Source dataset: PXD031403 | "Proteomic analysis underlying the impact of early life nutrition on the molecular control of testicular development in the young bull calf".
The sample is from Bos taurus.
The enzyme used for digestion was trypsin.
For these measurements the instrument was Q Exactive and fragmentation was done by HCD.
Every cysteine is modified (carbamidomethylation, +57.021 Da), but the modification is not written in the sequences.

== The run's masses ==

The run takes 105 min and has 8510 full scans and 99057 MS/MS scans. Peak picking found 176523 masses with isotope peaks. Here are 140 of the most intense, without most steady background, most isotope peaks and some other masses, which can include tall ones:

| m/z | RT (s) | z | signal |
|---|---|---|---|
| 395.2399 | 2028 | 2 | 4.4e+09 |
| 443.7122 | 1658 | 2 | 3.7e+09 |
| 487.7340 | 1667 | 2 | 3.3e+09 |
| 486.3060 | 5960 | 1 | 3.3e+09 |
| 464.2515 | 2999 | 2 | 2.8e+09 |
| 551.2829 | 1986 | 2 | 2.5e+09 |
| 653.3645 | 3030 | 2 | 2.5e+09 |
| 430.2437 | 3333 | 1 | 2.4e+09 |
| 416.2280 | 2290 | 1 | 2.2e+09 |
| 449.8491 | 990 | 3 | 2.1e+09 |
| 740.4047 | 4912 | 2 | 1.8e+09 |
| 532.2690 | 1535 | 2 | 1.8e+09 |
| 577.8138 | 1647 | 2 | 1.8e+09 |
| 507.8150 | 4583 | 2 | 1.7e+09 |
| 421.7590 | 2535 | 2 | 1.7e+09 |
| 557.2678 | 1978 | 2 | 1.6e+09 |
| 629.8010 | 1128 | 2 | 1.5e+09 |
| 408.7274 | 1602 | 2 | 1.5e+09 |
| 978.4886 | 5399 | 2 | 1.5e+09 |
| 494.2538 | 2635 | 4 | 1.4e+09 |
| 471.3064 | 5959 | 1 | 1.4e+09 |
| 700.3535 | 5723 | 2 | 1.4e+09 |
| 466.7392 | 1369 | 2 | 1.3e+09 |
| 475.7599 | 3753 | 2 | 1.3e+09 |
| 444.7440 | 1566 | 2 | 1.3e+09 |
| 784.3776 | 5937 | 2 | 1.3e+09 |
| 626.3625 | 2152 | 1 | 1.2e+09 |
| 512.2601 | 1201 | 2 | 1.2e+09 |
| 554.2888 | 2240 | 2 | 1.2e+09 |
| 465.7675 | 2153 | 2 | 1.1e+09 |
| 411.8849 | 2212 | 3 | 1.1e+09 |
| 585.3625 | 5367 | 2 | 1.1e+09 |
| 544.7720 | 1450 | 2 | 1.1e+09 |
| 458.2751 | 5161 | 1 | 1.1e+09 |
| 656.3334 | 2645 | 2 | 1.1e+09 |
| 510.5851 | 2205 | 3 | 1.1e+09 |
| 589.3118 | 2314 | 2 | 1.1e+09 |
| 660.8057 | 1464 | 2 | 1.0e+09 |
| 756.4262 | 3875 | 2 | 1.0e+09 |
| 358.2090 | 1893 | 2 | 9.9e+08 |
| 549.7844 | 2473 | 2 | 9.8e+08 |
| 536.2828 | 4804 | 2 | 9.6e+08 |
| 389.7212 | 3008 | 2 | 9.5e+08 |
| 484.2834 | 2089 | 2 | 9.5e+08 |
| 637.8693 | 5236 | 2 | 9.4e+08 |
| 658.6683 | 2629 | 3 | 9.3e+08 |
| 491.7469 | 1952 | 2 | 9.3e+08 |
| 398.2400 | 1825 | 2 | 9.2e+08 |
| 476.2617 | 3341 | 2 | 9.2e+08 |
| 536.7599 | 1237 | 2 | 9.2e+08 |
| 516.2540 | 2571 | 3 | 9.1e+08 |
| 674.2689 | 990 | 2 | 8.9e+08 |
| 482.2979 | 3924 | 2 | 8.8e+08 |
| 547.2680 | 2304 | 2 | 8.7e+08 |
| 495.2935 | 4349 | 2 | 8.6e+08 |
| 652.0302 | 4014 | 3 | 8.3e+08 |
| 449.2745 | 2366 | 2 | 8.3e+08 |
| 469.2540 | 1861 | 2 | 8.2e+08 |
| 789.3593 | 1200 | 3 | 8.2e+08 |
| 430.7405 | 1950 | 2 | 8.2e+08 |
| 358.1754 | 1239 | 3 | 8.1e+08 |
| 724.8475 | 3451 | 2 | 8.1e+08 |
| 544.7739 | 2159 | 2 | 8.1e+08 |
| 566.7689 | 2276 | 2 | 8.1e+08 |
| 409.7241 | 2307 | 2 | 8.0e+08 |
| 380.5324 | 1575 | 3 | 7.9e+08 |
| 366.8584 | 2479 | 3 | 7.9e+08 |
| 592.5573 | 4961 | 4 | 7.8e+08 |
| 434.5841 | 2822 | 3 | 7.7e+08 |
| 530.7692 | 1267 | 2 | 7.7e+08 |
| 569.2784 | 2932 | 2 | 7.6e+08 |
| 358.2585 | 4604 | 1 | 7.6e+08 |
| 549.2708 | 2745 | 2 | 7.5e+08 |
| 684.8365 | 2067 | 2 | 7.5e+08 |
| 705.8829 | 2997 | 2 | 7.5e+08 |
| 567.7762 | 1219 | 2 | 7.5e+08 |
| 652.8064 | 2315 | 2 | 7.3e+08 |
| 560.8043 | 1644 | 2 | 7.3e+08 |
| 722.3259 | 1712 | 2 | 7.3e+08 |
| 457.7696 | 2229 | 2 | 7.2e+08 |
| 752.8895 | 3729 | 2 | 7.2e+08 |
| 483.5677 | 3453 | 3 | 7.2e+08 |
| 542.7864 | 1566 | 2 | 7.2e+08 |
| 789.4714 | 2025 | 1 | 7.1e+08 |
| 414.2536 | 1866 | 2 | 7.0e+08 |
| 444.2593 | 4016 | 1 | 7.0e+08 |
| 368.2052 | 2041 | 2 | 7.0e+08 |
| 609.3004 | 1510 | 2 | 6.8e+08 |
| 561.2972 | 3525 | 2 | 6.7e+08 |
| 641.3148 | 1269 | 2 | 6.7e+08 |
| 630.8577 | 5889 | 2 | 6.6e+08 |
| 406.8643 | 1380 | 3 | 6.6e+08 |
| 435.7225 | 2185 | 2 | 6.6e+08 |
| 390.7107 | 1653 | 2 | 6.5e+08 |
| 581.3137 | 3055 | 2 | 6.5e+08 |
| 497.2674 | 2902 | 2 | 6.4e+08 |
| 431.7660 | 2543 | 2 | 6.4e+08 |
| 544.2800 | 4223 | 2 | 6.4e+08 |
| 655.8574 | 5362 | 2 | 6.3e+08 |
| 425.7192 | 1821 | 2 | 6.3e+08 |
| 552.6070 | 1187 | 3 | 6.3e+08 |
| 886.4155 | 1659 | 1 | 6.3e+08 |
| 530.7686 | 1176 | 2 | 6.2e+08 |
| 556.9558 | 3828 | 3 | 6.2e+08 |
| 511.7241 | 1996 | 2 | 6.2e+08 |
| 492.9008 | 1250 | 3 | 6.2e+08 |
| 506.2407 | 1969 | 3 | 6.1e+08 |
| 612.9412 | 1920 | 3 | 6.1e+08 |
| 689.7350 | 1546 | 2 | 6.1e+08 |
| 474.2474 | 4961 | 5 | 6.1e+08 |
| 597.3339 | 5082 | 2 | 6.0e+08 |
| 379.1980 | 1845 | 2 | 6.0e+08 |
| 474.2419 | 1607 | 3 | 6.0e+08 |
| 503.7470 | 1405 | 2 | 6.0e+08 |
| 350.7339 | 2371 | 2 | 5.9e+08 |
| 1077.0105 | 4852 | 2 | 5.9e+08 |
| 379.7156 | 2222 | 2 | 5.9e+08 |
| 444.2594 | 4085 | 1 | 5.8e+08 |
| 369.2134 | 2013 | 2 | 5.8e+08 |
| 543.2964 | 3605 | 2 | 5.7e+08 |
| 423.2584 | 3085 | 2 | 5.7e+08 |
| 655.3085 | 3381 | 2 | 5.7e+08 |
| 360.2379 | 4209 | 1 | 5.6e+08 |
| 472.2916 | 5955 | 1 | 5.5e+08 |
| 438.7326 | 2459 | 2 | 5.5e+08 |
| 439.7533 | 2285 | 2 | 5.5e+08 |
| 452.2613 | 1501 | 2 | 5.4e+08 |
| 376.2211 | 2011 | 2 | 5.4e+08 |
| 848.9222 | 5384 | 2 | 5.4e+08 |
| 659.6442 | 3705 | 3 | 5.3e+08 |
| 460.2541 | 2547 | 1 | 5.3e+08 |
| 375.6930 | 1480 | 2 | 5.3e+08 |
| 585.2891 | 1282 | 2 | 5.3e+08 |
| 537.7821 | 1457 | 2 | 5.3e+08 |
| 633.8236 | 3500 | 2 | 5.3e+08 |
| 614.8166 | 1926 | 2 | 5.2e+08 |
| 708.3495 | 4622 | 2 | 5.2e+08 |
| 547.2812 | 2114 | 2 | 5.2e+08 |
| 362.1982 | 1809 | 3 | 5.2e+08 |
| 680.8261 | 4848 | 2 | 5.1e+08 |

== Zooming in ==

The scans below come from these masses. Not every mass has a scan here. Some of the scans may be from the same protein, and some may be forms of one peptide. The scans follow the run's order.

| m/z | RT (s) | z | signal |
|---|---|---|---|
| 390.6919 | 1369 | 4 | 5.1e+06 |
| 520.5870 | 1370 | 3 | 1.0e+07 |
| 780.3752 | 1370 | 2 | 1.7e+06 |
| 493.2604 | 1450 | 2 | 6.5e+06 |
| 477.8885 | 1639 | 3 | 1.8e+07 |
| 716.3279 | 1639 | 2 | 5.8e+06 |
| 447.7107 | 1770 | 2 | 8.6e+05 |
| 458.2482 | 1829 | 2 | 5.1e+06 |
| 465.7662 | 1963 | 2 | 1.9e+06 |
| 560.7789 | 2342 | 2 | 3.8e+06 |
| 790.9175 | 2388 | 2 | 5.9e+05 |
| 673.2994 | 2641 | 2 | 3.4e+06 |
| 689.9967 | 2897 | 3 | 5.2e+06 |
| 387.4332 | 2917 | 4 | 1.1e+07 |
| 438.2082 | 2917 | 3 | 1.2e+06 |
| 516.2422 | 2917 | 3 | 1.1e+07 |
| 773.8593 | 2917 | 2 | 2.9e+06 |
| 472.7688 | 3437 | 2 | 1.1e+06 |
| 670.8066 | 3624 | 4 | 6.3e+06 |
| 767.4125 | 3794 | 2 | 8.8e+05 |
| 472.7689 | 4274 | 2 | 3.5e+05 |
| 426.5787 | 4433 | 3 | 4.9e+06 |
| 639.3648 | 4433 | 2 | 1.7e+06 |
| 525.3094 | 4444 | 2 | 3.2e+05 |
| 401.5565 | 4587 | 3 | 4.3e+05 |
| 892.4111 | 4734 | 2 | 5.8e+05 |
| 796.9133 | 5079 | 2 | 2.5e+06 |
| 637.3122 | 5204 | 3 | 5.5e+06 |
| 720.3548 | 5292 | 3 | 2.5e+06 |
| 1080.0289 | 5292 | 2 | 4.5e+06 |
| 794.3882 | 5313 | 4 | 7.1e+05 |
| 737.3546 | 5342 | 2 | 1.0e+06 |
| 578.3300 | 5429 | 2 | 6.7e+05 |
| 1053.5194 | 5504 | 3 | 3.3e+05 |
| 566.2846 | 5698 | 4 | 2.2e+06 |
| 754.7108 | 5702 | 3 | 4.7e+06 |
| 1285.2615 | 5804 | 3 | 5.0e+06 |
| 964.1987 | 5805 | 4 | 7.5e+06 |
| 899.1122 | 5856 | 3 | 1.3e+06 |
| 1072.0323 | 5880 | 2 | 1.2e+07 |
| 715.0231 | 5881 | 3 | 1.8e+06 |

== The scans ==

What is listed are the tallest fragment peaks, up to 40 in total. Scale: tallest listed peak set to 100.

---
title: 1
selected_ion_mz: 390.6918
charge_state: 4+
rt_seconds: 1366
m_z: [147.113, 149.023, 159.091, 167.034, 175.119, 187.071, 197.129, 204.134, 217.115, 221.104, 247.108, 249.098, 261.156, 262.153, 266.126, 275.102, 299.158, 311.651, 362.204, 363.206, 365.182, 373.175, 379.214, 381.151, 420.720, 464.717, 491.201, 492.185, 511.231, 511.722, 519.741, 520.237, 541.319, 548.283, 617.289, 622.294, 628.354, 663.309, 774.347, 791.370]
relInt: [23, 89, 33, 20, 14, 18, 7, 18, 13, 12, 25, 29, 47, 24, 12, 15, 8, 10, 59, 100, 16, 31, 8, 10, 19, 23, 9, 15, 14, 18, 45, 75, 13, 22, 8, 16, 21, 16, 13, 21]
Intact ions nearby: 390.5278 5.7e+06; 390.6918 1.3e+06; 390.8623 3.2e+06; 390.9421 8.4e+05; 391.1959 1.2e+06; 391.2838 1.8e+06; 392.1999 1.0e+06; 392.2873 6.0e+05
Likeliest peptide: EYGEQIDPSTHRK
Estimated confidence: probable, 90%
From: Canopy 2 homolog (Zebrafish) (CNPY2, Q1LZ72)
Peak identities: 147.113 -> y1, 275.102 -> b2-18, 363.206 -> y6(2+), 420.720 -> y7(2+), 541.319 -> y4, 628.354 -> y5

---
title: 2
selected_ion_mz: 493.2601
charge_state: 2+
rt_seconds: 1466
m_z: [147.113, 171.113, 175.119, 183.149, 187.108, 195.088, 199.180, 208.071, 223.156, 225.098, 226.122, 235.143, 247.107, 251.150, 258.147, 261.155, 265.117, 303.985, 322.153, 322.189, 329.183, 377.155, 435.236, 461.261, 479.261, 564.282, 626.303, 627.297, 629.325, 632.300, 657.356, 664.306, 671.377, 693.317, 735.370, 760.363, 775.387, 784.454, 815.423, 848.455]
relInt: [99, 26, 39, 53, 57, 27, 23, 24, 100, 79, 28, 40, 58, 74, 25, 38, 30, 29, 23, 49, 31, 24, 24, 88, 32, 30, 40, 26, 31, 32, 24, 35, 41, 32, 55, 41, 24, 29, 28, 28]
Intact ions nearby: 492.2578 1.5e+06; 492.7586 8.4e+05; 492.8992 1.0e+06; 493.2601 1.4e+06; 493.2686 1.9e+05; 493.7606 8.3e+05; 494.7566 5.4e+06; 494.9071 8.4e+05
Likeliest peptide: HIEVM(+15.99)VNK
Estimated confidence: confident, 99%
From: Sterol carrier protein 2 (SCP2, P07857)
Peak identities: 147.113 -> y1, 223.156 -> a2, 251.150 -> b2, 261.155 -> y2, 461.261 -> p-64(2+), 479.261 -> b4, 626.303 -> b5, 671.377 -> y6-64, 735.370 -> y6, 784.454 -> y7-64, 848.455 -> y7

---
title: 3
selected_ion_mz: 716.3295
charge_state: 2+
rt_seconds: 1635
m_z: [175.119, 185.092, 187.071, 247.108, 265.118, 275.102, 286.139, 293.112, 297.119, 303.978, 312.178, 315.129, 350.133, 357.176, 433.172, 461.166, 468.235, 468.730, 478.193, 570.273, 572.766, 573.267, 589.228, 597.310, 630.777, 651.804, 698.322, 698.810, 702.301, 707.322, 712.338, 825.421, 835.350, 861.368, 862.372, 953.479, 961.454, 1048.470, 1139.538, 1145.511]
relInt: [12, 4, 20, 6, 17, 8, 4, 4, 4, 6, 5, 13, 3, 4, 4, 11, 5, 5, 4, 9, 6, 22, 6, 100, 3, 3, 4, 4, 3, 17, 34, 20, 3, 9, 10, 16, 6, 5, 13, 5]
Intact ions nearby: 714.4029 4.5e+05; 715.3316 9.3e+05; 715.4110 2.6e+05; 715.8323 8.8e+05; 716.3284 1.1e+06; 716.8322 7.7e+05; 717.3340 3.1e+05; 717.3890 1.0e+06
Likeliest peptide: EYGEQIDPSTHR
Estimated confidence: confident, 99%
From: Canopy 2 homolog (Zebrafish) (CNPY2, Q1LZ72)
Peak identities: 175.119 -> y1, 185.092 -> internal PS, 187.071 -> internal GE, 265.118 -> a2, 275.102 -> b2-18, 286.139 -> internal PST, 293.112 -> b2, 297.119 -> internal GEQ-18, 312.178 -> y2, 315.129 -> internal GEQ, 350.133 -> b3, 357.176 -> internal QID, 461.166 -> b4-18, 468.235 -> y8-18(2+), 468.730 -> y8-17(2+), 478.193 -> internal YGEQ, 570.273 -> y10(2+), 589.228 -> b5-18, 597.310 -> y5, 651.804 -> y11(2+), 702.301 -> b6-18, 707.322 -> p-18(2+), 712.338 -> y6, 825.421 -> y7, 835.350 -> b7, 953.479 -> y8, 1139.538 -> y10

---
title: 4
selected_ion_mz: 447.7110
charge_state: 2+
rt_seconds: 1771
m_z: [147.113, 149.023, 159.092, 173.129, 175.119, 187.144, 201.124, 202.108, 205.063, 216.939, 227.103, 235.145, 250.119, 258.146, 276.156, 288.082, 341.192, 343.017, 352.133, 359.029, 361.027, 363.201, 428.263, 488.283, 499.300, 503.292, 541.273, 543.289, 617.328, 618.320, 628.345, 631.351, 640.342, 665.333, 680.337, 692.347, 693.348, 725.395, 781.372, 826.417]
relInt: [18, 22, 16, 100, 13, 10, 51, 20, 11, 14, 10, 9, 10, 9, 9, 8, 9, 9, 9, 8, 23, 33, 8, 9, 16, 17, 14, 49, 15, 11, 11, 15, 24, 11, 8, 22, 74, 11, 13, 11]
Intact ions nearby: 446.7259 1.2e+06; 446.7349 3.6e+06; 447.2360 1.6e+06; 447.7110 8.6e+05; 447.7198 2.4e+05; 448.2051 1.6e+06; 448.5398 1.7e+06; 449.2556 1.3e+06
Likeliest peptide: M(+15.99)GFPEAAR
Estimated confidence: probable, 90%
From: Sterol carrier protein 2 (SCP2, P07857)
Peak identities: 175.119 -> y1, 205.063 -> b2, 352.133 -> b3, 543.289 -> y5

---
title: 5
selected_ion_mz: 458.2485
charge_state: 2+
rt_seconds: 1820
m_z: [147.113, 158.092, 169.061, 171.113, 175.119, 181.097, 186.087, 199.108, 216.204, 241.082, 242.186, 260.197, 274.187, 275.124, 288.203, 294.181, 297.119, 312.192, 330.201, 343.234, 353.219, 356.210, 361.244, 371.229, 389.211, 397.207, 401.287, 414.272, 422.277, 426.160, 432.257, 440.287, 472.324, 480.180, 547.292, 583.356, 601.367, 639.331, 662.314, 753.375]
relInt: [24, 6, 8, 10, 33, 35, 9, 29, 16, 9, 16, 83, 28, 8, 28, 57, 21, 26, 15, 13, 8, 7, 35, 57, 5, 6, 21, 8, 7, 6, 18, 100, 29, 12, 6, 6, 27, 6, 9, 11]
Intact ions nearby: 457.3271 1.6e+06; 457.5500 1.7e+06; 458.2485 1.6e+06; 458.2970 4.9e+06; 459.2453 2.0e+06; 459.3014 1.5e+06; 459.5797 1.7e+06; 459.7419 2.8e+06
Likeliest peptide: EGQEAILR
Estimated confidence: confident, 98%
From: m7GpppX diphosphatase (DCPS, Q8MJJ7)
Peak identities: 158.092 -> y1-17, 169.061 -> b2-18, 175.119 -> y1, 288.203 -> y2, 297.119 -> b3-18, 356.210 -> y6-18(2+), 401.287 -> y3, 426.160 -> b4-18, 472.324 -> y4, 583.356 -> y5-18, 601.367 -> y5

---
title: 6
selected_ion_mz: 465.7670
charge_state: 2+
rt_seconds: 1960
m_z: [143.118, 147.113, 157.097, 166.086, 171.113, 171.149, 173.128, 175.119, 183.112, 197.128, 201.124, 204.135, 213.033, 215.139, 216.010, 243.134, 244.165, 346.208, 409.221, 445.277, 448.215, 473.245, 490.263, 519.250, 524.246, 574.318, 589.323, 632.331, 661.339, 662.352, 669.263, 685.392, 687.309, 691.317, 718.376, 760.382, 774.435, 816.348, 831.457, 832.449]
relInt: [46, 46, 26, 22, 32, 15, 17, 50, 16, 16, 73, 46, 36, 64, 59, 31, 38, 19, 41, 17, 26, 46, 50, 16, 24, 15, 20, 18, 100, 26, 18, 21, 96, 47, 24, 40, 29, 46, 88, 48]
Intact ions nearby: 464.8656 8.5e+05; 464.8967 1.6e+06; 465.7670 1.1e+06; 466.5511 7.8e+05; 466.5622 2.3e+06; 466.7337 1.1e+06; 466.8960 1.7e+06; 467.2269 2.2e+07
Likeliest peptide: VGLSEVAQK
Estimated confidence: confident, 99%
From: ATPase family gene 2 protein homolog A (SPATA5, A0A3Q1MDE2)
Peak identities: 147.113 -> y1, 157.097 -> b2, 346.208 -> y3, 445.277 -> y4, 574.318 -> y5, 774.435 -> y7, 831.457 -> y8
Apparently also in the isolation window: LEYDAYR, charge 2, m/z 465.22; its peaks: 175.119 -> y1, 243.134 -> b2, 409.221 -> y3, 524.246 -> y4, 687.309 -> y5, 816.348 -> y6

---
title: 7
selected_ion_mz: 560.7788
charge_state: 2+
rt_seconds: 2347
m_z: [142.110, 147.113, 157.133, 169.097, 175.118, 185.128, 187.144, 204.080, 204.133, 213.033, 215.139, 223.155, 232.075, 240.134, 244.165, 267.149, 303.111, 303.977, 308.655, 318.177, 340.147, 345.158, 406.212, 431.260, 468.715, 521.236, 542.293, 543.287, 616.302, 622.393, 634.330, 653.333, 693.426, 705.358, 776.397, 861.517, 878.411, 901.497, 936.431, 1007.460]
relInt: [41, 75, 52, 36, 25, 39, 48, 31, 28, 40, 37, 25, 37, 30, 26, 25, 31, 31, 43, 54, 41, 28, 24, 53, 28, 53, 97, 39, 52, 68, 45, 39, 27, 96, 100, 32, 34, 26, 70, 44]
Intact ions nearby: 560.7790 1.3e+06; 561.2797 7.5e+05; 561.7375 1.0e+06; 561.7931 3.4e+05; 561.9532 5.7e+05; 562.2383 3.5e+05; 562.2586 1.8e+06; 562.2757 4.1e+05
Likeliest peptide: IACAAIDCVK
Estimated confidence: confident, 99%
From: Protein disulfide-isomerase A5 (PDIA5, Q2KIL5)
Peak identities: 147.113 -> y1, 157.133 -> a2, 185.128 -> b2, 204.080 -> internal AC-28, 232.075 -> internal AC, 303.111 -> internal ACA, 308.655 -> y5-18(2+), 345.158 -> b3, 406.212 -> y3, 468.715 -> y8(2+), 521.236 -> y4, 634.330 -> y5, 705.358 -> y6, 776.397 -> y7, 936.431 -> y8, 1007.460 -> y9

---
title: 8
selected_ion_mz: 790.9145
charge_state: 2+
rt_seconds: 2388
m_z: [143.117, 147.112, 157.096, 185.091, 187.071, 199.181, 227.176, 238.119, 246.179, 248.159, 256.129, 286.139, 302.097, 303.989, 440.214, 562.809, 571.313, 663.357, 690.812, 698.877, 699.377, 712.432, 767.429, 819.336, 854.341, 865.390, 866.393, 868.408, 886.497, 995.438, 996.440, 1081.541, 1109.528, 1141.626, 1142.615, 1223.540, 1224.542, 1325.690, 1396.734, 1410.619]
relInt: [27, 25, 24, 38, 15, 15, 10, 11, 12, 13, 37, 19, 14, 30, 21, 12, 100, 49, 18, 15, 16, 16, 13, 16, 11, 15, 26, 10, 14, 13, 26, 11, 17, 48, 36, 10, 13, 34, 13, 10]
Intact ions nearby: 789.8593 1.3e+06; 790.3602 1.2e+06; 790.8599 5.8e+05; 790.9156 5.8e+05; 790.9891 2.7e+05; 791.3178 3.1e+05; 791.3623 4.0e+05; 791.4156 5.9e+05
Likeliest peptide: SPAPSPGTSSPQLQVK
Estimated confidence: probable, 90%
From: MICAL-like protein 1 (MICALL1, E1BBG2)
Peak identities: 147.112 -> y1, 157.096 -> a2, 185.091 -> b2, 238.119 -> b3-18, 246.179 -> y2, 256.129 -> b3, 440.214 -> b5, 562.809 -> y11-17(2+), 571.313 -> y11(2+), 663.357 -> y13(2+), 698.877 -> y14(2+), 699.377 -> y14(2+) iso1, 712.432 -> y6, 886.497 -> y8, 1141.626 -> y11, 1325.690 -> y13, 1396.734 -> y14

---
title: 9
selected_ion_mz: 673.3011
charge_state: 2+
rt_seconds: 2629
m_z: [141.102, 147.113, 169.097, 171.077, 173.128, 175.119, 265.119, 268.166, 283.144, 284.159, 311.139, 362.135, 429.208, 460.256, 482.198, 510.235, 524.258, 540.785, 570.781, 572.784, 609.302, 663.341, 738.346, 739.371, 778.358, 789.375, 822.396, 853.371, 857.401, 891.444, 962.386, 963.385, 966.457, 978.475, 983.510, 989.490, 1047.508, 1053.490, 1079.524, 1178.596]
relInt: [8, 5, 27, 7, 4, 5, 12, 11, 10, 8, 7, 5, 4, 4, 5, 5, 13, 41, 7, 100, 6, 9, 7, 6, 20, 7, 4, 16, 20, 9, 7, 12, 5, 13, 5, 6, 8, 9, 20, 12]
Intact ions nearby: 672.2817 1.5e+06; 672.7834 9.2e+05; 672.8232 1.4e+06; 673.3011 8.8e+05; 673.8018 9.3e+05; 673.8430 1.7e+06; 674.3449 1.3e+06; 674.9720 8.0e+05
Likeliest peptide: EYSLDEVM(+15.99)TSR
Estimated confidence: probable, 90%
From: Sterol carrier protein 2 (SCP2, P07857)
Peak identities: 175.119 -> y1, 265.119 -> a2, 362.135 -> b3-18, 510.235 -> y4, 609.302 -> y5, 738.346 -> y6, 789.375 -> y7-64, 853.371 -> y7, 966.457 -> y8, 989.490 -> y9-64, 1053.490 -> y9

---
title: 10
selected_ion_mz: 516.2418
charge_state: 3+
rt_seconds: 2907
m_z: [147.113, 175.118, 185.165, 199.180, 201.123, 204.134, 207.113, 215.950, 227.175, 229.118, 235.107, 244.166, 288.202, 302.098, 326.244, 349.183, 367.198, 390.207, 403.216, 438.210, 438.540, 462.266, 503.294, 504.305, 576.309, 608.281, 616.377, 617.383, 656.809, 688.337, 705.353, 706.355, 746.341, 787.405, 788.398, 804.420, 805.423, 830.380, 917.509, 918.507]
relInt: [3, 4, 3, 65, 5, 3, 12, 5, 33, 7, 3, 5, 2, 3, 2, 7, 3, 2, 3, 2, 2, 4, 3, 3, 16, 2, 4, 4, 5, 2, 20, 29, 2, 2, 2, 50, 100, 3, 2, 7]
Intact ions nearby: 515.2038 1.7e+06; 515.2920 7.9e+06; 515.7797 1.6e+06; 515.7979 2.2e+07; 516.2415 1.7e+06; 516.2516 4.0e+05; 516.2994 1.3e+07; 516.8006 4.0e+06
Likeliest peptide: AYPTFHYYHYGK
Estimated confidence: probable, 90%
From: Protein disulfide-isomerase A5 (PDIA5, Q2KIL5)
Peak identities: 147.113 -> y1, 204.134 -> y2, 207.113 -> a2, 235.107 -> b2, 367.198 -> y3, 438.210 -> y10(3+), 438.540 -> y10(3+) iso1, 608.281 -> y9(2+), 656.809 -> y10(2+), 830.380 -> y6
Apparently also in the isolation window: GEDILITGGR, charge 2, m/z 515.78; its peaks: 175.118 -> y1, 302.098 -> b3, 390.207 -> y4, 503.294 -> y5, 616.377 -> y6

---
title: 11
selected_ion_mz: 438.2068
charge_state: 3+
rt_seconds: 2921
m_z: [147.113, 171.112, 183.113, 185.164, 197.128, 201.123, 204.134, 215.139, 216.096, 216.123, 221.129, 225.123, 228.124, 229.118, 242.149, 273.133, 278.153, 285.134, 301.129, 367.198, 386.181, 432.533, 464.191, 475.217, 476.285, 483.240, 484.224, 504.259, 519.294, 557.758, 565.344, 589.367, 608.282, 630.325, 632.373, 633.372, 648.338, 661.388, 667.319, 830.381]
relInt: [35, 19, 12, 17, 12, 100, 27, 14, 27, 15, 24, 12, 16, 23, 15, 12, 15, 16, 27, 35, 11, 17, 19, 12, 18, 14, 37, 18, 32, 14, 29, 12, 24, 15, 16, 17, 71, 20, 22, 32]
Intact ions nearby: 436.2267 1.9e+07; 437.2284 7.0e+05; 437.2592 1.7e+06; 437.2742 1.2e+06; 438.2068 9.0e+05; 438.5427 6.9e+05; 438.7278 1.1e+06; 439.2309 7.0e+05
Relative to scan 10, the neutral mass is about 234.11 Da lighter. The two peak together, so the shorter may have broken off the longer in the ion source. The peaks in common include scan 10's y1, y2, y3, y6 and y9(2+).
Likeliest peptide: PTFHYYHYGK
Estimated confidence: confident, 99%
From: Protein disulfide-isomerase A5 (PDIA5, Q2KIL5)
Peak identities: 147.113 -> y1, 171.112 -> a2, 204.134 -> y2, 367.198 -> y3, 386.181 -> internal TFH, 432.533 -> p-17(3+), 464.191 -> internal HYY, 483.240 -> b4, 484.224 -> y7(2+), 504.259 -> y4, 557.758 -> y8(2+), 608.282 -> y9(2+), 667.319 -> y5, 830.381 -> y6

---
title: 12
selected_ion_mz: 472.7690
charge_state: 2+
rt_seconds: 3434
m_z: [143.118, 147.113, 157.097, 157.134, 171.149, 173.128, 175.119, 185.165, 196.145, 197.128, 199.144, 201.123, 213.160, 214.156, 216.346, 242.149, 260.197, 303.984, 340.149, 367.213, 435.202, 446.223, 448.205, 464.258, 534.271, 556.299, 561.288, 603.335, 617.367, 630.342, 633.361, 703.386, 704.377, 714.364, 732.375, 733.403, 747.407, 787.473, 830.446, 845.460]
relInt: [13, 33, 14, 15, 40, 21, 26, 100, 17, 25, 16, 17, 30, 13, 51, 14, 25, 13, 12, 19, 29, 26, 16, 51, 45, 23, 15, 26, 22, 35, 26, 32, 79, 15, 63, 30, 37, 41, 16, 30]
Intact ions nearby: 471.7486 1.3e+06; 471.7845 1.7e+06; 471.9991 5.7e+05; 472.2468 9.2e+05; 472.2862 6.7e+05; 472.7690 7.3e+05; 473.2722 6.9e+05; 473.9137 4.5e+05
Likeliest peptide: VLEIDDIK
Estimated confidence: probable, 85%
Other possibilities: VLELDDLK, unlikely, 15%
From: Phosphatase PP2A regulatory subunit A/Splicing factor 3B subunit 1-like HEAT repeat domain-containing protein (LOC132344360, A0AAA9T9R0)
Peak identities (top candidate): 147.113 -> y1, 185.165 -> a2, 213.160 -> b2, 260.197 -> y2, 464.258 -> p-17(2+), 603.335 -> y5, 714.364 -> y6-18, 732.375 -> y6, 845.460 -> y7

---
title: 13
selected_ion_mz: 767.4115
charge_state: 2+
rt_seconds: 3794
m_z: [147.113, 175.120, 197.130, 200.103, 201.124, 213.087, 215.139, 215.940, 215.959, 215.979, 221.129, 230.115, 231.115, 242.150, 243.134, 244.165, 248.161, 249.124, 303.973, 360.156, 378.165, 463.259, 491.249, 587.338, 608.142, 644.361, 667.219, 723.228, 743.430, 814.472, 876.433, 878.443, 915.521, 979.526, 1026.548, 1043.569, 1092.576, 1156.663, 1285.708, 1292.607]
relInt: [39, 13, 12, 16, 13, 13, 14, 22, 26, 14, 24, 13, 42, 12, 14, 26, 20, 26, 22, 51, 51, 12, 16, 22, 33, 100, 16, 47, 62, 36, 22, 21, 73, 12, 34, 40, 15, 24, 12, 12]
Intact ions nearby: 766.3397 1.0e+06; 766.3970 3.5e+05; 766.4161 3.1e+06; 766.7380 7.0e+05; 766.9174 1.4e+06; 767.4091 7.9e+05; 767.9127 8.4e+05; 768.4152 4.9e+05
Likeliest peptide: FTELQTAVGPEITK
Estimated confidence: confident, 99%
From: Phosphatase PP2A regulatory subunit A/Splicing factor 3B subunit 1-like HEAT repeat domain-containing protein (LOC132344360, A0AAA9T9R0)
Peak identities: 147.113 -> y1, 197.130 -> internal IT-18, 215.139 -> internal IT, 221.129 -> a2, 230.115 -> internal QT, 231.115 -> b2-18, 242.150 -> internal LQ, 243.134 -> internal EL, 248.161 -> y2, 249.124 -> b2, 360.156 -> b3-18, 378.165 -> b3, 463.259 -> a4, 491.249 -> b4, 587.338 -> y5, 644.361 -> y6, 743.430 -> y7, 814.472 -> y8, 915.521 -> y9, 1026.548 -> y10-17, 1043.569 -> y10, 1156.663 -> y11, 1285.708 -> y12

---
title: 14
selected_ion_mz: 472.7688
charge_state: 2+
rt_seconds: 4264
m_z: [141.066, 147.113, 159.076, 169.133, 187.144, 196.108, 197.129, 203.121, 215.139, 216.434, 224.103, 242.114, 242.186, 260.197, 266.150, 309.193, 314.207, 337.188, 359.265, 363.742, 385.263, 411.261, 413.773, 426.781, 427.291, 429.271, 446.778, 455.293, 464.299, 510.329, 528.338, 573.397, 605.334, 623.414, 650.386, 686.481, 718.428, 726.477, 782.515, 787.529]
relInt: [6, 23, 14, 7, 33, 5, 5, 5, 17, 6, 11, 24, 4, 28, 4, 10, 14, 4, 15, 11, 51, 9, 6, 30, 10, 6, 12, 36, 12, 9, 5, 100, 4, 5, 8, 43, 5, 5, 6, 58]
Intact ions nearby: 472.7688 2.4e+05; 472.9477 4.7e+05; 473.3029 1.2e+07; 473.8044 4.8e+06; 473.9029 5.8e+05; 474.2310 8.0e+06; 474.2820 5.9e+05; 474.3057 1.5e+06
Likeliest peptide: VLEIDDIK
Estimated confidence: likely, 75%
Other possibilities: VLELDDLK, unlikely, 15%
From: Phosphatase PP2A regulatory subunit A/Splicing factor 3B subunit 1-like HEAT repeat domain-containing protein (LOC132344360, A0AAA9T9R0)
Peak identities (top candidate): 147.113 -> y1, 242.186 -> y2-18, 260.197 -> y2, 314.207 -> a3, 427.291 -> a4, 455.293 -> b4
Apparently also in the isolation window: GTTITLVLK, charge 2, m/z 473.30; its peaks: 159.076 -> b2, 359.265 -> y3, 573.397 -> y5, 686.481 -> y6, 787.529 -> y7

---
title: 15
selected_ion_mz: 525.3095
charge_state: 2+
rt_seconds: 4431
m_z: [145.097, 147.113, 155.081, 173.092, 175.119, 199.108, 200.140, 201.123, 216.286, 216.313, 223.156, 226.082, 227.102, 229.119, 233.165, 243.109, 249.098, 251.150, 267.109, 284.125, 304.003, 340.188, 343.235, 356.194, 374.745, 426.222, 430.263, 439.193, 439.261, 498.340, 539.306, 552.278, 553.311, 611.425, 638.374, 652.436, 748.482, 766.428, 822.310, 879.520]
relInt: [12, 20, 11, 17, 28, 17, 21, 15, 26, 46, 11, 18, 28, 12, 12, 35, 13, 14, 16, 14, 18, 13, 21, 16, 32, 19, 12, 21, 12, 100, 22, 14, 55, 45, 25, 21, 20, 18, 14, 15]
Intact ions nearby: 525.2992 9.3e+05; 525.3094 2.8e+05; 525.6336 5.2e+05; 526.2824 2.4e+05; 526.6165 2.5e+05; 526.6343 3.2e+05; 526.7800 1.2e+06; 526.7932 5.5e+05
Likeliest peptide: TAEHLPLLR
Estimated confidence: confident, 99%
From: m7GpppX diphosphatase (DCPS, Q8MJJ7)
Peak identities: 145.097 -> a2, 155.081 -> b2-18, 173.092 -> b2, 175.119 -> y1, 284.125 -> b3-18, 374.745 -> y6(2+), 430.263 -> y7-18(2+), 439.193 -> b4, 439.261 -> y7(2+), 498.340 -> y4, 552.278 -> b5, 611.425 -> y5, 748.482 -> y6

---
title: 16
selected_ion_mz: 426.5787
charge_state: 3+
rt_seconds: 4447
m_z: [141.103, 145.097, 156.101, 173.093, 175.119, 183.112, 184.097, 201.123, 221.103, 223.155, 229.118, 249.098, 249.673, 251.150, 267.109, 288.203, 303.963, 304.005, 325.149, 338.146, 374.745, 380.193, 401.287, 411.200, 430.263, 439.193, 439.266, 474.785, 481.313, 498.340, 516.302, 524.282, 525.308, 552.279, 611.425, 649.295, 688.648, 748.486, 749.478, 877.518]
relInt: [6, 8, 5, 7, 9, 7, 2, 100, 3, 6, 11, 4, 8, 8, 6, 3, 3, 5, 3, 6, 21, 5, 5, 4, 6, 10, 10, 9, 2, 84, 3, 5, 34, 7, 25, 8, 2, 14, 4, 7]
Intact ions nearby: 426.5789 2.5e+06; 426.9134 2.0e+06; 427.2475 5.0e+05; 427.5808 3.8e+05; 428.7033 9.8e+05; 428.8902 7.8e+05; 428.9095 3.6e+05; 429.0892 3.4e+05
Against scan 15, the neutral mass is about 228.11 Da heavier. Shared peaks include scan 15's y1, y4, y5, y6, y6(2+) and y7(2+).
Likeliest peptide: DLTAEHLPLLR
Estimated confidence: confident, 99%
From: m7GpppX diphosphatase (DCPS, Q8MJJ7)
Peak identities: 145.097 -> internal TA-28, 173.093 -> internal TA, 175.119 -> y1, 201.123 -> a2, 223.155 -> internal HL-28, 229.118 -> b2, 249.098 -> internal EH-18, 249.673 -> y4(2+), 251.150 -> internal HL, 267.109 -> internal EH, 288.203 -> y2, 325.149 -> b6-18(2+), 338.146 -> internal AEH, 374.745 -> y6(2+), 380.193 -> internal EHL, 401.287 -> y3, 430.263 -> y7-18(2+), 439.193 -> internal TAEH, 439.266 -> y7(2+), 474.785 -> y8(2+), 481.313 -> y4-17, 498.340 -> y4, 516.302 -> y9-18(2+), 525.308 -> y9(2+), 611.425 -> y5, 649.295 -> b6-18, 748.486 -> y6, 877.518 -> y7

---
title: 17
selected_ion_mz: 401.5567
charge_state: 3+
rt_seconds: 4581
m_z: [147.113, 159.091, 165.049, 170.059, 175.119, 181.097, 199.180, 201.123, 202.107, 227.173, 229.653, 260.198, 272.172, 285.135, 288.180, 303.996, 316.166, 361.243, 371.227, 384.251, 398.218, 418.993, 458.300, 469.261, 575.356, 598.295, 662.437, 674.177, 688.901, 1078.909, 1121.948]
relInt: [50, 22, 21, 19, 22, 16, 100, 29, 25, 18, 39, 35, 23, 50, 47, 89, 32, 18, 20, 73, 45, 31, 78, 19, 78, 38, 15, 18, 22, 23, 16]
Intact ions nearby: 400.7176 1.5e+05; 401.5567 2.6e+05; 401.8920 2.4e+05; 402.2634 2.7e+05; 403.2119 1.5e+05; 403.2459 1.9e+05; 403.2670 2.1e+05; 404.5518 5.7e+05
Likeliest peptide: FHIAEFPTLK
Estimated confidence: confident, 99%
From: Protein disulfide-isomerase A5 (PDIA5, Q2KIL5)
Peak identities: 147.113 -> y1, 229.653 -> y4(2+), 260.198 -> y2, 285.135 -> b2, 361.243 -> y3, 398.218 -> b3, 458.300 -> y4, 469.261 -> b4, 598.295 -> b5

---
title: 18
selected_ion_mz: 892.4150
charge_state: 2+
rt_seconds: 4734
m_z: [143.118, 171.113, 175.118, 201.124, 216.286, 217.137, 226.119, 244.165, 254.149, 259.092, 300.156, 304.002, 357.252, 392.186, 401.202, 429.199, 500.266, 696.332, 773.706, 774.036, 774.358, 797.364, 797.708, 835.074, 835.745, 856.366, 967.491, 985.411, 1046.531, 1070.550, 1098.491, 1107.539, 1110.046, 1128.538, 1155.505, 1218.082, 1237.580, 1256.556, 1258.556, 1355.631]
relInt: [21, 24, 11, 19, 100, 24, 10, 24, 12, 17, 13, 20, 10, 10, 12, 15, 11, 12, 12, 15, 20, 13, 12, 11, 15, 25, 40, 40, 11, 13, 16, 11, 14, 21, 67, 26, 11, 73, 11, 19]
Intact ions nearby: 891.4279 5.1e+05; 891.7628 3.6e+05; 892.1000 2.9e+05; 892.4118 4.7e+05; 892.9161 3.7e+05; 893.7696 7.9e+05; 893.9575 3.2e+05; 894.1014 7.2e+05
Likeliest peptide: GLEEVTGLECSFESAR
Estimated confidence: confident, 99%
From: ATPase family gene 2 protein homolog A (SPATA5, A0A3Q1MDE2)
Peak identities: 143.118 -> a2, 171.113 -> b2, 175.118 -> y1, 300.156 -> b3, 401.202 -> a4, 429.199 -> b4, 696.332 -> y6, 856.366 -> y7, 985.411 -> y8, 1098.491 -> y9, 1155.505 -> y10, 1256.556 -> y11, 1355.631 -> y12

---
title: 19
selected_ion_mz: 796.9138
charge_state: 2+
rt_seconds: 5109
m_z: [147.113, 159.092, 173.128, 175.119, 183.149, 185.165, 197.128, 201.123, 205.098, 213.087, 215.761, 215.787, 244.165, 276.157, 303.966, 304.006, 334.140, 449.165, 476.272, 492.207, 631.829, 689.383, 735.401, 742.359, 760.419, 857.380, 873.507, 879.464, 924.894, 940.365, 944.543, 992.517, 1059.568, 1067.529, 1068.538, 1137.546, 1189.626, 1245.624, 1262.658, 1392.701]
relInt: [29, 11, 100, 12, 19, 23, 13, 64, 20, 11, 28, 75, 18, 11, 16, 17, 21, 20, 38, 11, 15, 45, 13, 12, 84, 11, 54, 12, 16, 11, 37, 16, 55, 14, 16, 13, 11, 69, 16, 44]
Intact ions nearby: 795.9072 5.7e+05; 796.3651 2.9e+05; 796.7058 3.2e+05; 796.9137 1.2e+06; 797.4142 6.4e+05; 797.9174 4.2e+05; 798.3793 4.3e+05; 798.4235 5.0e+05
Likeliest peptide: unassigned

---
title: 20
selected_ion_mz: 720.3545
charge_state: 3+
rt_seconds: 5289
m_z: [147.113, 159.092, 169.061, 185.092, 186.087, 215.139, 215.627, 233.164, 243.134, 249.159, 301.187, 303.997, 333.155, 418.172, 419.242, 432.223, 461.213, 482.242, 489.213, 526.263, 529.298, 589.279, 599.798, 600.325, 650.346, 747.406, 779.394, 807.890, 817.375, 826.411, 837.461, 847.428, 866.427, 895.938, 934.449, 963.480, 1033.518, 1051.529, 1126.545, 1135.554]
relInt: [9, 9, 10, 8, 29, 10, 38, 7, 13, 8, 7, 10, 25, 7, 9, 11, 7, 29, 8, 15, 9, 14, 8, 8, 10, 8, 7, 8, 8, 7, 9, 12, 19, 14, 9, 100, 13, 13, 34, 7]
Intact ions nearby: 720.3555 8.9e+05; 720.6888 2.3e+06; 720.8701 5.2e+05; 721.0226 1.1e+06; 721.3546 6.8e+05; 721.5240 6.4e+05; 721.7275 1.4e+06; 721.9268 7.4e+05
Likeliest peptide: GQFVLAGM(+15.99)NVYPSEFENIK
Estimated confidence: confident, 99%
From: Protein disulfide-isomerase A5 (PDIA5, Q2KIL5)
Peak identities: 147.113 -> y1, 169.061 -> b2-17, 185.092 -> internal PS, 186.087 -> b2, 333.155 -> b3, 432.223 -> b4, 482.242 -> y8(2+), 650.346 -> y5, 779.394 -> y6, 807.890 -> y14(2+), 866.427 -> y7, 934.449 -> b9, 963.480 -> y8, 1033.518 -> b10, 1051.529 -> y18(2+), 1126.545 -> y9

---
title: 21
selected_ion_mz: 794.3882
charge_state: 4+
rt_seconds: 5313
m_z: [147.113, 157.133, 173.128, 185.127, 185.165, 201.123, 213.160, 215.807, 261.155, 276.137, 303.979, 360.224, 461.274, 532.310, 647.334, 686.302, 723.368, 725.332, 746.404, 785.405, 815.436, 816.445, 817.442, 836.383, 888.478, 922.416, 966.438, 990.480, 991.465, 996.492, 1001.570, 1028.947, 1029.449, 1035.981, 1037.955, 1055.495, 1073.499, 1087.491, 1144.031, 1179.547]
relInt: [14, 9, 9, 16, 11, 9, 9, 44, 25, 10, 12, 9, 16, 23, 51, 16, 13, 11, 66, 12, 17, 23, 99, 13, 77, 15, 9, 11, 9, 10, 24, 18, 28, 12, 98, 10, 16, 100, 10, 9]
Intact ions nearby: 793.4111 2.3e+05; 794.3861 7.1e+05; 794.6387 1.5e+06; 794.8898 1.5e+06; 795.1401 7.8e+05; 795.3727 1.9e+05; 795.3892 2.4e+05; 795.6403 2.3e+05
Likeliest peptide: M(+15.99)KPEFESAAEVLHGEGDSSGVLAAVDATVNK
Estimated confidence: confident, 99%
From: Protein disulfide-isomerase A5 (PDIA5, Q2KIL5)
Peak identities: 147.113 -> y1, 157.133 -> internal LA-28, 173.128 -> internal TV-28, 185.127 -> internal LA, 185.165 -> internal VL-28, 201.123 -> internal TV, 213.160 -> internal VL, 261.155 -> y2, 276.137 -> b2, 360.224 -> y3, 461.274 -> y4, 532.310 -> y5, 647.334 -> y6, 723.368 -> y22(3+), 725.332 -> b21(3+), 746.404 -> y7, 817.442 -> y8, 836.383 -> b15(2+), 888.478 -> y9, 922.416 -> b17(2+), 1001.570 -> y10, 1028.947 -> b20-18(2+), 1029.449 -> b20-17(2+), 1037.955 -> b20(2+), 1087.491 -> b21(2+), 1144.031 -> b22(2+), 1179.547 -> b23(2+)

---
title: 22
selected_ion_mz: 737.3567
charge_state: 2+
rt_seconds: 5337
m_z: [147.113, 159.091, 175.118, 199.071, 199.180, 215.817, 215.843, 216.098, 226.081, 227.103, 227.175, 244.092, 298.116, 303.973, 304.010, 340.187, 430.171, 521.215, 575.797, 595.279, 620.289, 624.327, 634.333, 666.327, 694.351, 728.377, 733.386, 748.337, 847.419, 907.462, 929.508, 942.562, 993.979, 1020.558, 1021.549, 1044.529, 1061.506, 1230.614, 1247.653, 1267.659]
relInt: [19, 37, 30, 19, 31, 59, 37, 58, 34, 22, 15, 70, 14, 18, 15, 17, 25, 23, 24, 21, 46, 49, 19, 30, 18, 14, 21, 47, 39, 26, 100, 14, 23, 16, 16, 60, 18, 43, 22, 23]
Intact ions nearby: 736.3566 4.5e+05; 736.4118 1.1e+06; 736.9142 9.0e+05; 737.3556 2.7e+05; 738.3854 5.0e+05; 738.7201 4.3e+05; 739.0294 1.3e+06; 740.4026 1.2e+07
Likeliest peptide: NEWDPVISWAEK
Estimated confidence: probable, 90%
From: ATP synthase mitochondrial F1 complex assembly factor 2 (ATPAF2, Q1LZ96)
Peak identities: 147.113 -> y1, 159.091 -> W immonium, 216.098 -> a2, 226.081 -> b2-18, 244.092 -> b2, 430.171 -> b3, 733.386 -> y6, 929.508 -> y8, 1044.529 -> y9, 1230.614 -> y10

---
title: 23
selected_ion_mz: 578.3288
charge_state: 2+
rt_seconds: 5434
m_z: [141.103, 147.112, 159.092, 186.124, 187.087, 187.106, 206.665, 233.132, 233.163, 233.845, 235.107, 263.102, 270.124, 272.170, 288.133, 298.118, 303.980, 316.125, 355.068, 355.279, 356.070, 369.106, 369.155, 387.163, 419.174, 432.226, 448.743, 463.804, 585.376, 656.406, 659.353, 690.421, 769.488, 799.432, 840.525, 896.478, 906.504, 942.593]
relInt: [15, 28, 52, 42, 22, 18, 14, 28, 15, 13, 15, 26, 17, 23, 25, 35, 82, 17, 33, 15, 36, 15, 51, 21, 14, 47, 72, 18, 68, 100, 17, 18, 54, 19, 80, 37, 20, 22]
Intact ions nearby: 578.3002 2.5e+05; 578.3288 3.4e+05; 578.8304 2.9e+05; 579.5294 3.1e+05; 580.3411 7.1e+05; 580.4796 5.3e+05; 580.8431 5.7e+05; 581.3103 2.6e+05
Likeliest peptide: EWALATVIPR
Estimated confidence: confident, 99%
From: Phosphatase PP2A regulatory subunit A/Splicing factor 3B subunit 1-like HEAT repeat domain-containing protein (LOC132344360, A0AAA9T9R0)
Peak identities: 159.092 -> W immonium, 272.170 -> y2, 288.133 -> a2, 298.118 -> b2-18, 316.125 -> b2, 369.155 -> b3-18, 387.163 -> b3, 656.406 -> y6, 769.488 -> y7, 840.525 -> y8

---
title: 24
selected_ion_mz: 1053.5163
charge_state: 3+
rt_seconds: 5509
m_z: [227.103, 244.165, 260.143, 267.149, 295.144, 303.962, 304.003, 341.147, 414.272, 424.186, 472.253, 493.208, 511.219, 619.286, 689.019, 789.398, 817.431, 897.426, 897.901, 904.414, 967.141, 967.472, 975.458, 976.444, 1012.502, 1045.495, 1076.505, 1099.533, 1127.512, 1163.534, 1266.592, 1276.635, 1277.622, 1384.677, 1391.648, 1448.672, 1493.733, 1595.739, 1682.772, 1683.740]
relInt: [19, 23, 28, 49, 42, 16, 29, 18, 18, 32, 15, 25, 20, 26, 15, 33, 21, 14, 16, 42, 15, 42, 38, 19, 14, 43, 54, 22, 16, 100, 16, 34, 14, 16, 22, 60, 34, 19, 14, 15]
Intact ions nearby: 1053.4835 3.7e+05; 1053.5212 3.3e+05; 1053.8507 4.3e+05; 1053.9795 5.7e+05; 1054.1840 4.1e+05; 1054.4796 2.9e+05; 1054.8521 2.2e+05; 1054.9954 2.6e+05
Likeliest peptide: MKPEFESAAEVLHGEGDSSGVLAAVDATVNK
Estimated confidence: possible, 60%
From: Protein disulfide-isomerase A5 (PDIA5, Q2KIL5), if the peptide is right
Peak identities: 260.143 -> b2, 817.431 -> y8, 967.141 -> y29(3+), 967.472 -> y29(3+) iso1, 1127.512 -> b22-17(2+), 1391.648 -> b28-17(2+)

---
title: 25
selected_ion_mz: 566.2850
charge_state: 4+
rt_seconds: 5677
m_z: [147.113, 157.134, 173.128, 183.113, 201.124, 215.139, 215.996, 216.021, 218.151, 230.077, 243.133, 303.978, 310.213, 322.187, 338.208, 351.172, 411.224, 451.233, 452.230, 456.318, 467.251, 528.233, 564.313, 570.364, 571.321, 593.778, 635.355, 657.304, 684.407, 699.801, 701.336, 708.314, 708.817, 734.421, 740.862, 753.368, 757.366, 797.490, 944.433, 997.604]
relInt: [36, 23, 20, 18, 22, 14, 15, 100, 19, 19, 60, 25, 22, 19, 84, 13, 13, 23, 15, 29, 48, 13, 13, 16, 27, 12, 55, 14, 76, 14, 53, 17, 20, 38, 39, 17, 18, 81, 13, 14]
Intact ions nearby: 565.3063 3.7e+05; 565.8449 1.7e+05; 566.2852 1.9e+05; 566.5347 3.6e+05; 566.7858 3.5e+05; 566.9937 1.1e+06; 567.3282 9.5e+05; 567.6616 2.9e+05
Likeliest peptide: AHLLAEVIDNLEQDPEHYR
Estimated confidence: probable, 90%
From: a variant or close relative of m7GpppX diphosphatase (DCPS, Q8MJJ7)
Peak identities: 322.187 -> b3, 351.172 -> y5(2+), 528.233 -> y8-18(2+), 593.778 -> y9(2+), 635.355 -> b6, 699.801 -> y11-17(2+), 701.336 -> y5, 708.314 -> y11(2+), 708.817 -> y11(2+) iso1, 734.421 -> b7, 944.433 -> y7

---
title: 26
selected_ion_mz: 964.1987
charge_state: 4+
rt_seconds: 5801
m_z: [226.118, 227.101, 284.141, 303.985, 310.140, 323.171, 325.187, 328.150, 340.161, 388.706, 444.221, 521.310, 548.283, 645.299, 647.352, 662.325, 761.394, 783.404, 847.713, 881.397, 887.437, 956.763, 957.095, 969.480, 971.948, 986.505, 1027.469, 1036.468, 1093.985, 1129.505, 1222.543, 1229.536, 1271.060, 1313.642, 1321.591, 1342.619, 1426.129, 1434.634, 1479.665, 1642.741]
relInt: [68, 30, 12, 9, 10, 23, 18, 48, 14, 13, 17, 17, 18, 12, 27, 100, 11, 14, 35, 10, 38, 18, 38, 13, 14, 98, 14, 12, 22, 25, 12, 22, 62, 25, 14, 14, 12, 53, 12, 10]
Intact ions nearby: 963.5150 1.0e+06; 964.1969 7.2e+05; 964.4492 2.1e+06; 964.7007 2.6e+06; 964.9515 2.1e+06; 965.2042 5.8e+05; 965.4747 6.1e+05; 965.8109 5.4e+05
Likeliest peptide: NPQPPQPQVPETPWADEGGSVYHLSDEDFDQFVK
Estimated confidence: probable, 95%
From: Protein disulfide-isomerase A5 (PDIA5, Q2KIL5)
Peak identities: 226.118 -> internal PQ, 227.101 -> internal PE, 284.141 -> internal PW, 310.140 -> internal PET-18, 323.171 -> internal PQP, 325.187 -> internal PQV, 328.150 -> internal PET, 340.161 -> b3, 521.310 -> y4, 548.283 -> internal PQPPQ, 645.299 -> b6-17, 647.352 -> internal PPQPQV, 662.325 -> b6, 783.404 -> y6, 847.713 -> y22(3+), 881.397 -> y23(3+), 887.437 -> b8, 956.763 -> y25(3+), 957.095 -> y25(3+) iso1, 969.480 -> b9-17, 971.948 -> y17(2+), 986.505 -> b9, 1027.469 -> y8, 1036.468 -> y18(2+), 1093.985 -> y19(2+), 1129.505 -> y20(2+), 1222.543 -> y21(2+), 1229.536 -> y10, 1271.060 -> y22(2+), 1313.642 -> b12, 1321.591 -> y23(2+), 1342.619 -> y11, 1426.129 -> y25-17(2+), 1434.634 -> y25(2+), 1479.665 -> y12, 1642.741 -> y13

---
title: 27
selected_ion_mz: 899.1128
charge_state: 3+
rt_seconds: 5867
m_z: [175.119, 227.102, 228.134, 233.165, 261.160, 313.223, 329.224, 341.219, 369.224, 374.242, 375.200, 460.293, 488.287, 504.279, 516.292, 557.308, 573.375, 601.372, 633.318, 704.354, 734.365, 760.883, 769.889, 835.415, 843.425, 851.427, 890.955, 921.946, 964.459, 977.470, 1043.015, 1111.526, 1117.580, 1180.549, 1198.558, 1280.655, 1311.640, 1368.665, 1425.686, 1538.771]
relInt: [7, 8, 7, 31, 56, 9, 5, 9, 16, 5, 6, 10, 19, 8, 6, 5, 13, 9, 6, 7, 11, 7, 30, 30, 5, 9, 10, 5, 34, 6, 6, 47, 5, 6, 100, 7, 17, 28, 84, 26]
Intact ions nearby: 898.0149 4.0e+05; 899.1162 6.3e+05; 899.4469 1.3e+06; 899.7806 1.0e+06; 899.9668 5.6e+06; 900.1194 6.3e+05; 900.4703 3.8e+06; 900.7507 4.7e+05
Likeliest peptide: GSPELQLQFSNDVYSTYHLFPPR
Estimated confidence: probable, 90%
From: m7GpppX diphosphatase (DCPS, Q8MJJ7)
Peak identities: 175.119 -> y1, 369.224 -> y3, 516.292 -> y4, 921.946 -> y15(2+), 1117.580 -> y9
Apparently also in the isolation window: LFIGGLSFETTEESLR, charge 2, m/z 899.97; its peaks: 261.160 -> b2, 374.242 -> b3, 488.287 -> b5, 504.279 -> y4, 601.372 -> b6, 633.318 -> y5, 734.365 -> y6, 835.415 -> y7, 964.459 -> y8, 1111.526 -> y9, 1198.558 -> y10, 1311.640 -> y11, 1368.665 -> y12, 1425.686 -> y13, 1538.771 -> y14

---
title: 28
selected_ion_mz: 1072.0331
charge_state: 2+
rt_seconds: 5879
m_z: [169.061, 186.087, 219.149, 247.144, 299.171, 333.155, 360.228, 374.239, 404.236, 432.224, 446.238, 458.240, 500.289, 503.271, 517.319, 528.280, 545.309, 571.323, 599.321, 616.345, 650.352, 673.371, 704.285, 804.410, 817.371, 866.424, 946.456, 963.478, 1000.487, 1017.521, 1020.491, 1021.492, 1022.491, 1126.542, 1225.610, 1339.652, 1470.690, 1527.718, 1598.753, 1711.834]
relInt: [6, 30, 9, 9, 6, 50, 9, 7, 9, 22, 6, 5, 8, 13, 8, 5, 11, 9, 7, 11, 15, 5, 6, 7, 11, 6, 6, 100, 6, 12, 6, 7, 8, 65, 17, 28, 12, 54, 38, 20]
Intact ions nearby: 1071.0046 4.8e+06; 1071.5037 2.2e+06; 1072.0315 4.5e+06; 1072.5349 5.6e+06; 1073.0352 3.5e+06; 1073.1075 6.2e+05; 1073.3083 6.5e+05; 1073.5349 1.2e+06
Against scan 20, the neutral mass is about 15.99 Da lighter. Recurring here: that scan's b2, b3, b4, y5, y7, y8 and y9. Moved by the same mass: that scan's b10 to 1017.521.
Likeliest peptide: GQFVLAGMNVYPSEFENIK
Estimated confidence: confident, 99%
From: Protein disulfide-isomerase A5 (PDIA5, Q2KIL5)
Peak identities: 169.061 -> b2-17, 186.087 -> b2, 219.149 -> internal FV-28, 247.144 -> internal FV, 333.155 -> b3, 360.228 -> internal FVL, 374.239 -> y3, 432.224 -> b4, 528.280 -> b5-17, 545.309 -> b5, 599.321 -> b6-17, 616.345 -> b6, 650.352 -> y5, 673.371 -> b7, 704.285 -> internal PSEFEN, 804.410 -> b8, 866.424 -> y7, 946.456 -> y8-17, 963.478 -> y8, 1000.487 -> b10-17, 1017.521 -> b10, 1126.542 -> y9, 1225.610 -> y10, 1339.652 -> y11, 1470.690 -> y12, 1527.718 -> y13, 1598.753 -> y14, 1711.834 -> y15

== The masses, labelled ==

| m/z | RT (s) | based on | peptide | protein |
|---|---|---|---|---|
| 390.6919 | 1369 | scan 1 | EYGEQIDPSTHRK | CNPY2 |
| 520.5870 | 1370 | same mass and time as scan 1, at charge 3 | EYGEQIDPSTHRK | CNPY2 |
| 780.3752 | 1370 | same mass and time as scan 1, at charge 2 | EYGEQIDPSTHRK | CNPY2 |
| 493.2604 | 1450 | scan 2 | HIEVM(+15.99)VNK | SCP2 |
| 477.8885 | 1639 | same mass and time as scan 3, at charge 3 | EYGEQIDPSTHR | CNPY2 |
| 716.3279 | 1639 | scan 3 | EYGEQIDPSTHR | CNPY2 |
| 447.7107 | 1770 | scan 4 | M(+15.99)GFPEAAR | SCP2 |
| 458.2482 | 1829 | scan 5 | EGQEAILR | DCPS |
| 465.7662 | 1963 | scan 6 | VGLSEVAQK | SPATA5 |
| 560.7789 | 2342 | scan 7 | IACAAIDCVK | PDIA5 |
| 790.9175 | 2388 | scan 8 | SPAPSPGTSSPQLQVK | MICALL1 |
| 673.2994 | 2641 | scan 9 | EYSLDEVM(+15.99)TSR | SCP2 |
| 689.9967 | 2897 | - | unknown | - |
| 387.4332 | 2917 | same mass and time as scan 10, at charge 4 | AYPTFHYYHYGK | PDIA5 |
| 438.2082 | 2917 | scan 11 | PTFHYYHYGK | PDIA5 |
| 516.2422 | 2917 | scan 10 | AYPTFHYYHYGK | PDIA5 |
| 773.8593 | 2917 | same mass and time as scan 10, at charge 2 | AYPTFHYYHYGK | PDIA5 |
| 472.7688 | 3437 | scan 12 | VLEIDDIK | Phosphatase PP2A regulatory subunit A/Splicing factor 3B subunit 1-like HEAT repeat domain-containing protein (A0AAA9T9R0) |
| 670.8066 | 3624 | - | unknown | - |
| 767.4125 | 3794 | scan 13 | FTELQTAVGPEITK | Phosphatase PP2A regulatory subunit A/Splicing factor 3B subunit 1-like HEAT repeat domain-containing protein (A0AAA9T9R0) |
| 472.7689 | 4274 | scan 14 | VLEIDDIK (I or L uncertain) | Phosphatase PP2A regulatory subunit A/Splicing factor 3B subunit 1-like HEAT repeat domain-containing protein (A0AAA9T9R0) |
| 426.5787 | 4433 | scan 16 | DLTAEHLPLLR | DCPS |
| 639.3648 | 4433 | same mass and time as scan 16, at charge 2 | DLTAEHLPLLR | DCPS |
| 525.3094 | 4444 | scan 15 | TAEHLPLLR | DCPS |
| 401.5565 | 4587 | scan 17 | FHIAEFPTLK | PDIA5 |
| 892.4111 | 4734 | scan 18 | GLEEVTGLECSFESAR | SPATA5 |
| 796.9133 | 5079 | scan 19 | unknown | - |
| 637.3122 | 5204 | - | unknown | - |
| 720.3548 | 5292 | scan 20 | GQFVLAGM(+15.99)NVYPSEFENIK | PDIA5 |
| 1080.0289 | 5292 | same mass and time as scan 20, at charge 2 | GQFVLAGM(+15.99)NVYPSEFENIK | PDIA5 |
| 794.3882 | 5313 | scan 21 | M(+15.99)KPEFESAAEVLHGEGDSSGVLAAVDATVNK | PDIA5 |
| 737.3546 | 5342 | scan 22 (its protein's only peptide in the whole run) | NEWDPVISWAEK | ATPAF2 (rests on one peptide) |
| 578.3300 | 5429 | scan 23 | EWALATVIPR | Phosphatase PP2A regulatory subunit A/Splicing factor 3B subunit 1-like HEAT repeat domain-containing protein (A0AAA9T9R0) |
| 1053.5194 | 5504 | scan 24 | MKPEFESAAEVLHGEGDSSGVLAAVDATVNK (uncertain) | PDIA5, if the peptide is right |
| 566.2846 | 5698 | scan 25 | AHLLAEVIDNLEQDPEHYR | a variant or close relative of DCPS |
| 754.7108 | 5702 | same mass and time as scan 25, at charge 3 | AHLLAEVIDNLEQDPEHYR | a variant or close relative of DCPS |
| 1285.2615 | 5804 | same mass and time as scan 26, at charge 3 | NPQPPQPQVPETPWADEGGSVYHLSDEDFDQFVK | PDIA5 |
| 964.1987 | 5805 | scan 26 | NPQPPQPQVPETPWADEGGSVYHLSDEDFDQFVK | PDIA5 |
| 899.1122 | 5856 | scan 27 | GSPELQLQFSNDVYSTYHLFPPR | DCPS |
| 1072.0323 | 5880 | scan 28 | GQFVLAGMNVYPSEFENIK | PDIA5 |
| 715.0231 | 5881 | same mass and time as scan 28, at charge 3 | GQFVLAGMNVYPSEFENIK | PDIA5 |

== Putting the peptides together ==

- Scans 1 and 3: 2 peptides of Canopy 2 homolog (Zebrafish) (CNPY2, Q1LZ72). These scans cover residues 91-103 of its 182 residues.
- Scans 2, 4 and 9: 3 peptides of Sterol carrier protein 2 (SCP2, P07857). These scans cover residues 142-149, 202-212 and 404-411 of its 543 residues.
- Scans 5, 15, 16, 25 and 27: 5 peptides of m7GpppX diphosphatase (DCPS, Q8MJJ7) or of its close relatives.
- Scans 6 and 18: 2 peptides of ATPase family gene 2 protein homolog A (SPATA5, A0A3Q1MDE2). These scans cover residues 361-369 and 531-546 of its 1143 residues.
- Scans 7, 10, 11, 17, 20, 21, 26 and 28: 7 peptides of Protein disulfide-isomerase A5 (PDIA5, Q2KIL5). These scans cover residues 203-221, 260-293, 313-343, 349-358, 451-460 and 474-485 of its 521 residues. Scan 24 may belong here too.
- Scans 12, 13, 14 and 23: 3 peptides of Phosphatase PP2A regulatory subunit A/Splicing factor 3B subunit 1-like HEAT repeat domain-containing protein (LOC132344360, A0AAA9T9R0). These scans cover residues 195-202, 267-280 and 476-485 of its 614 residues.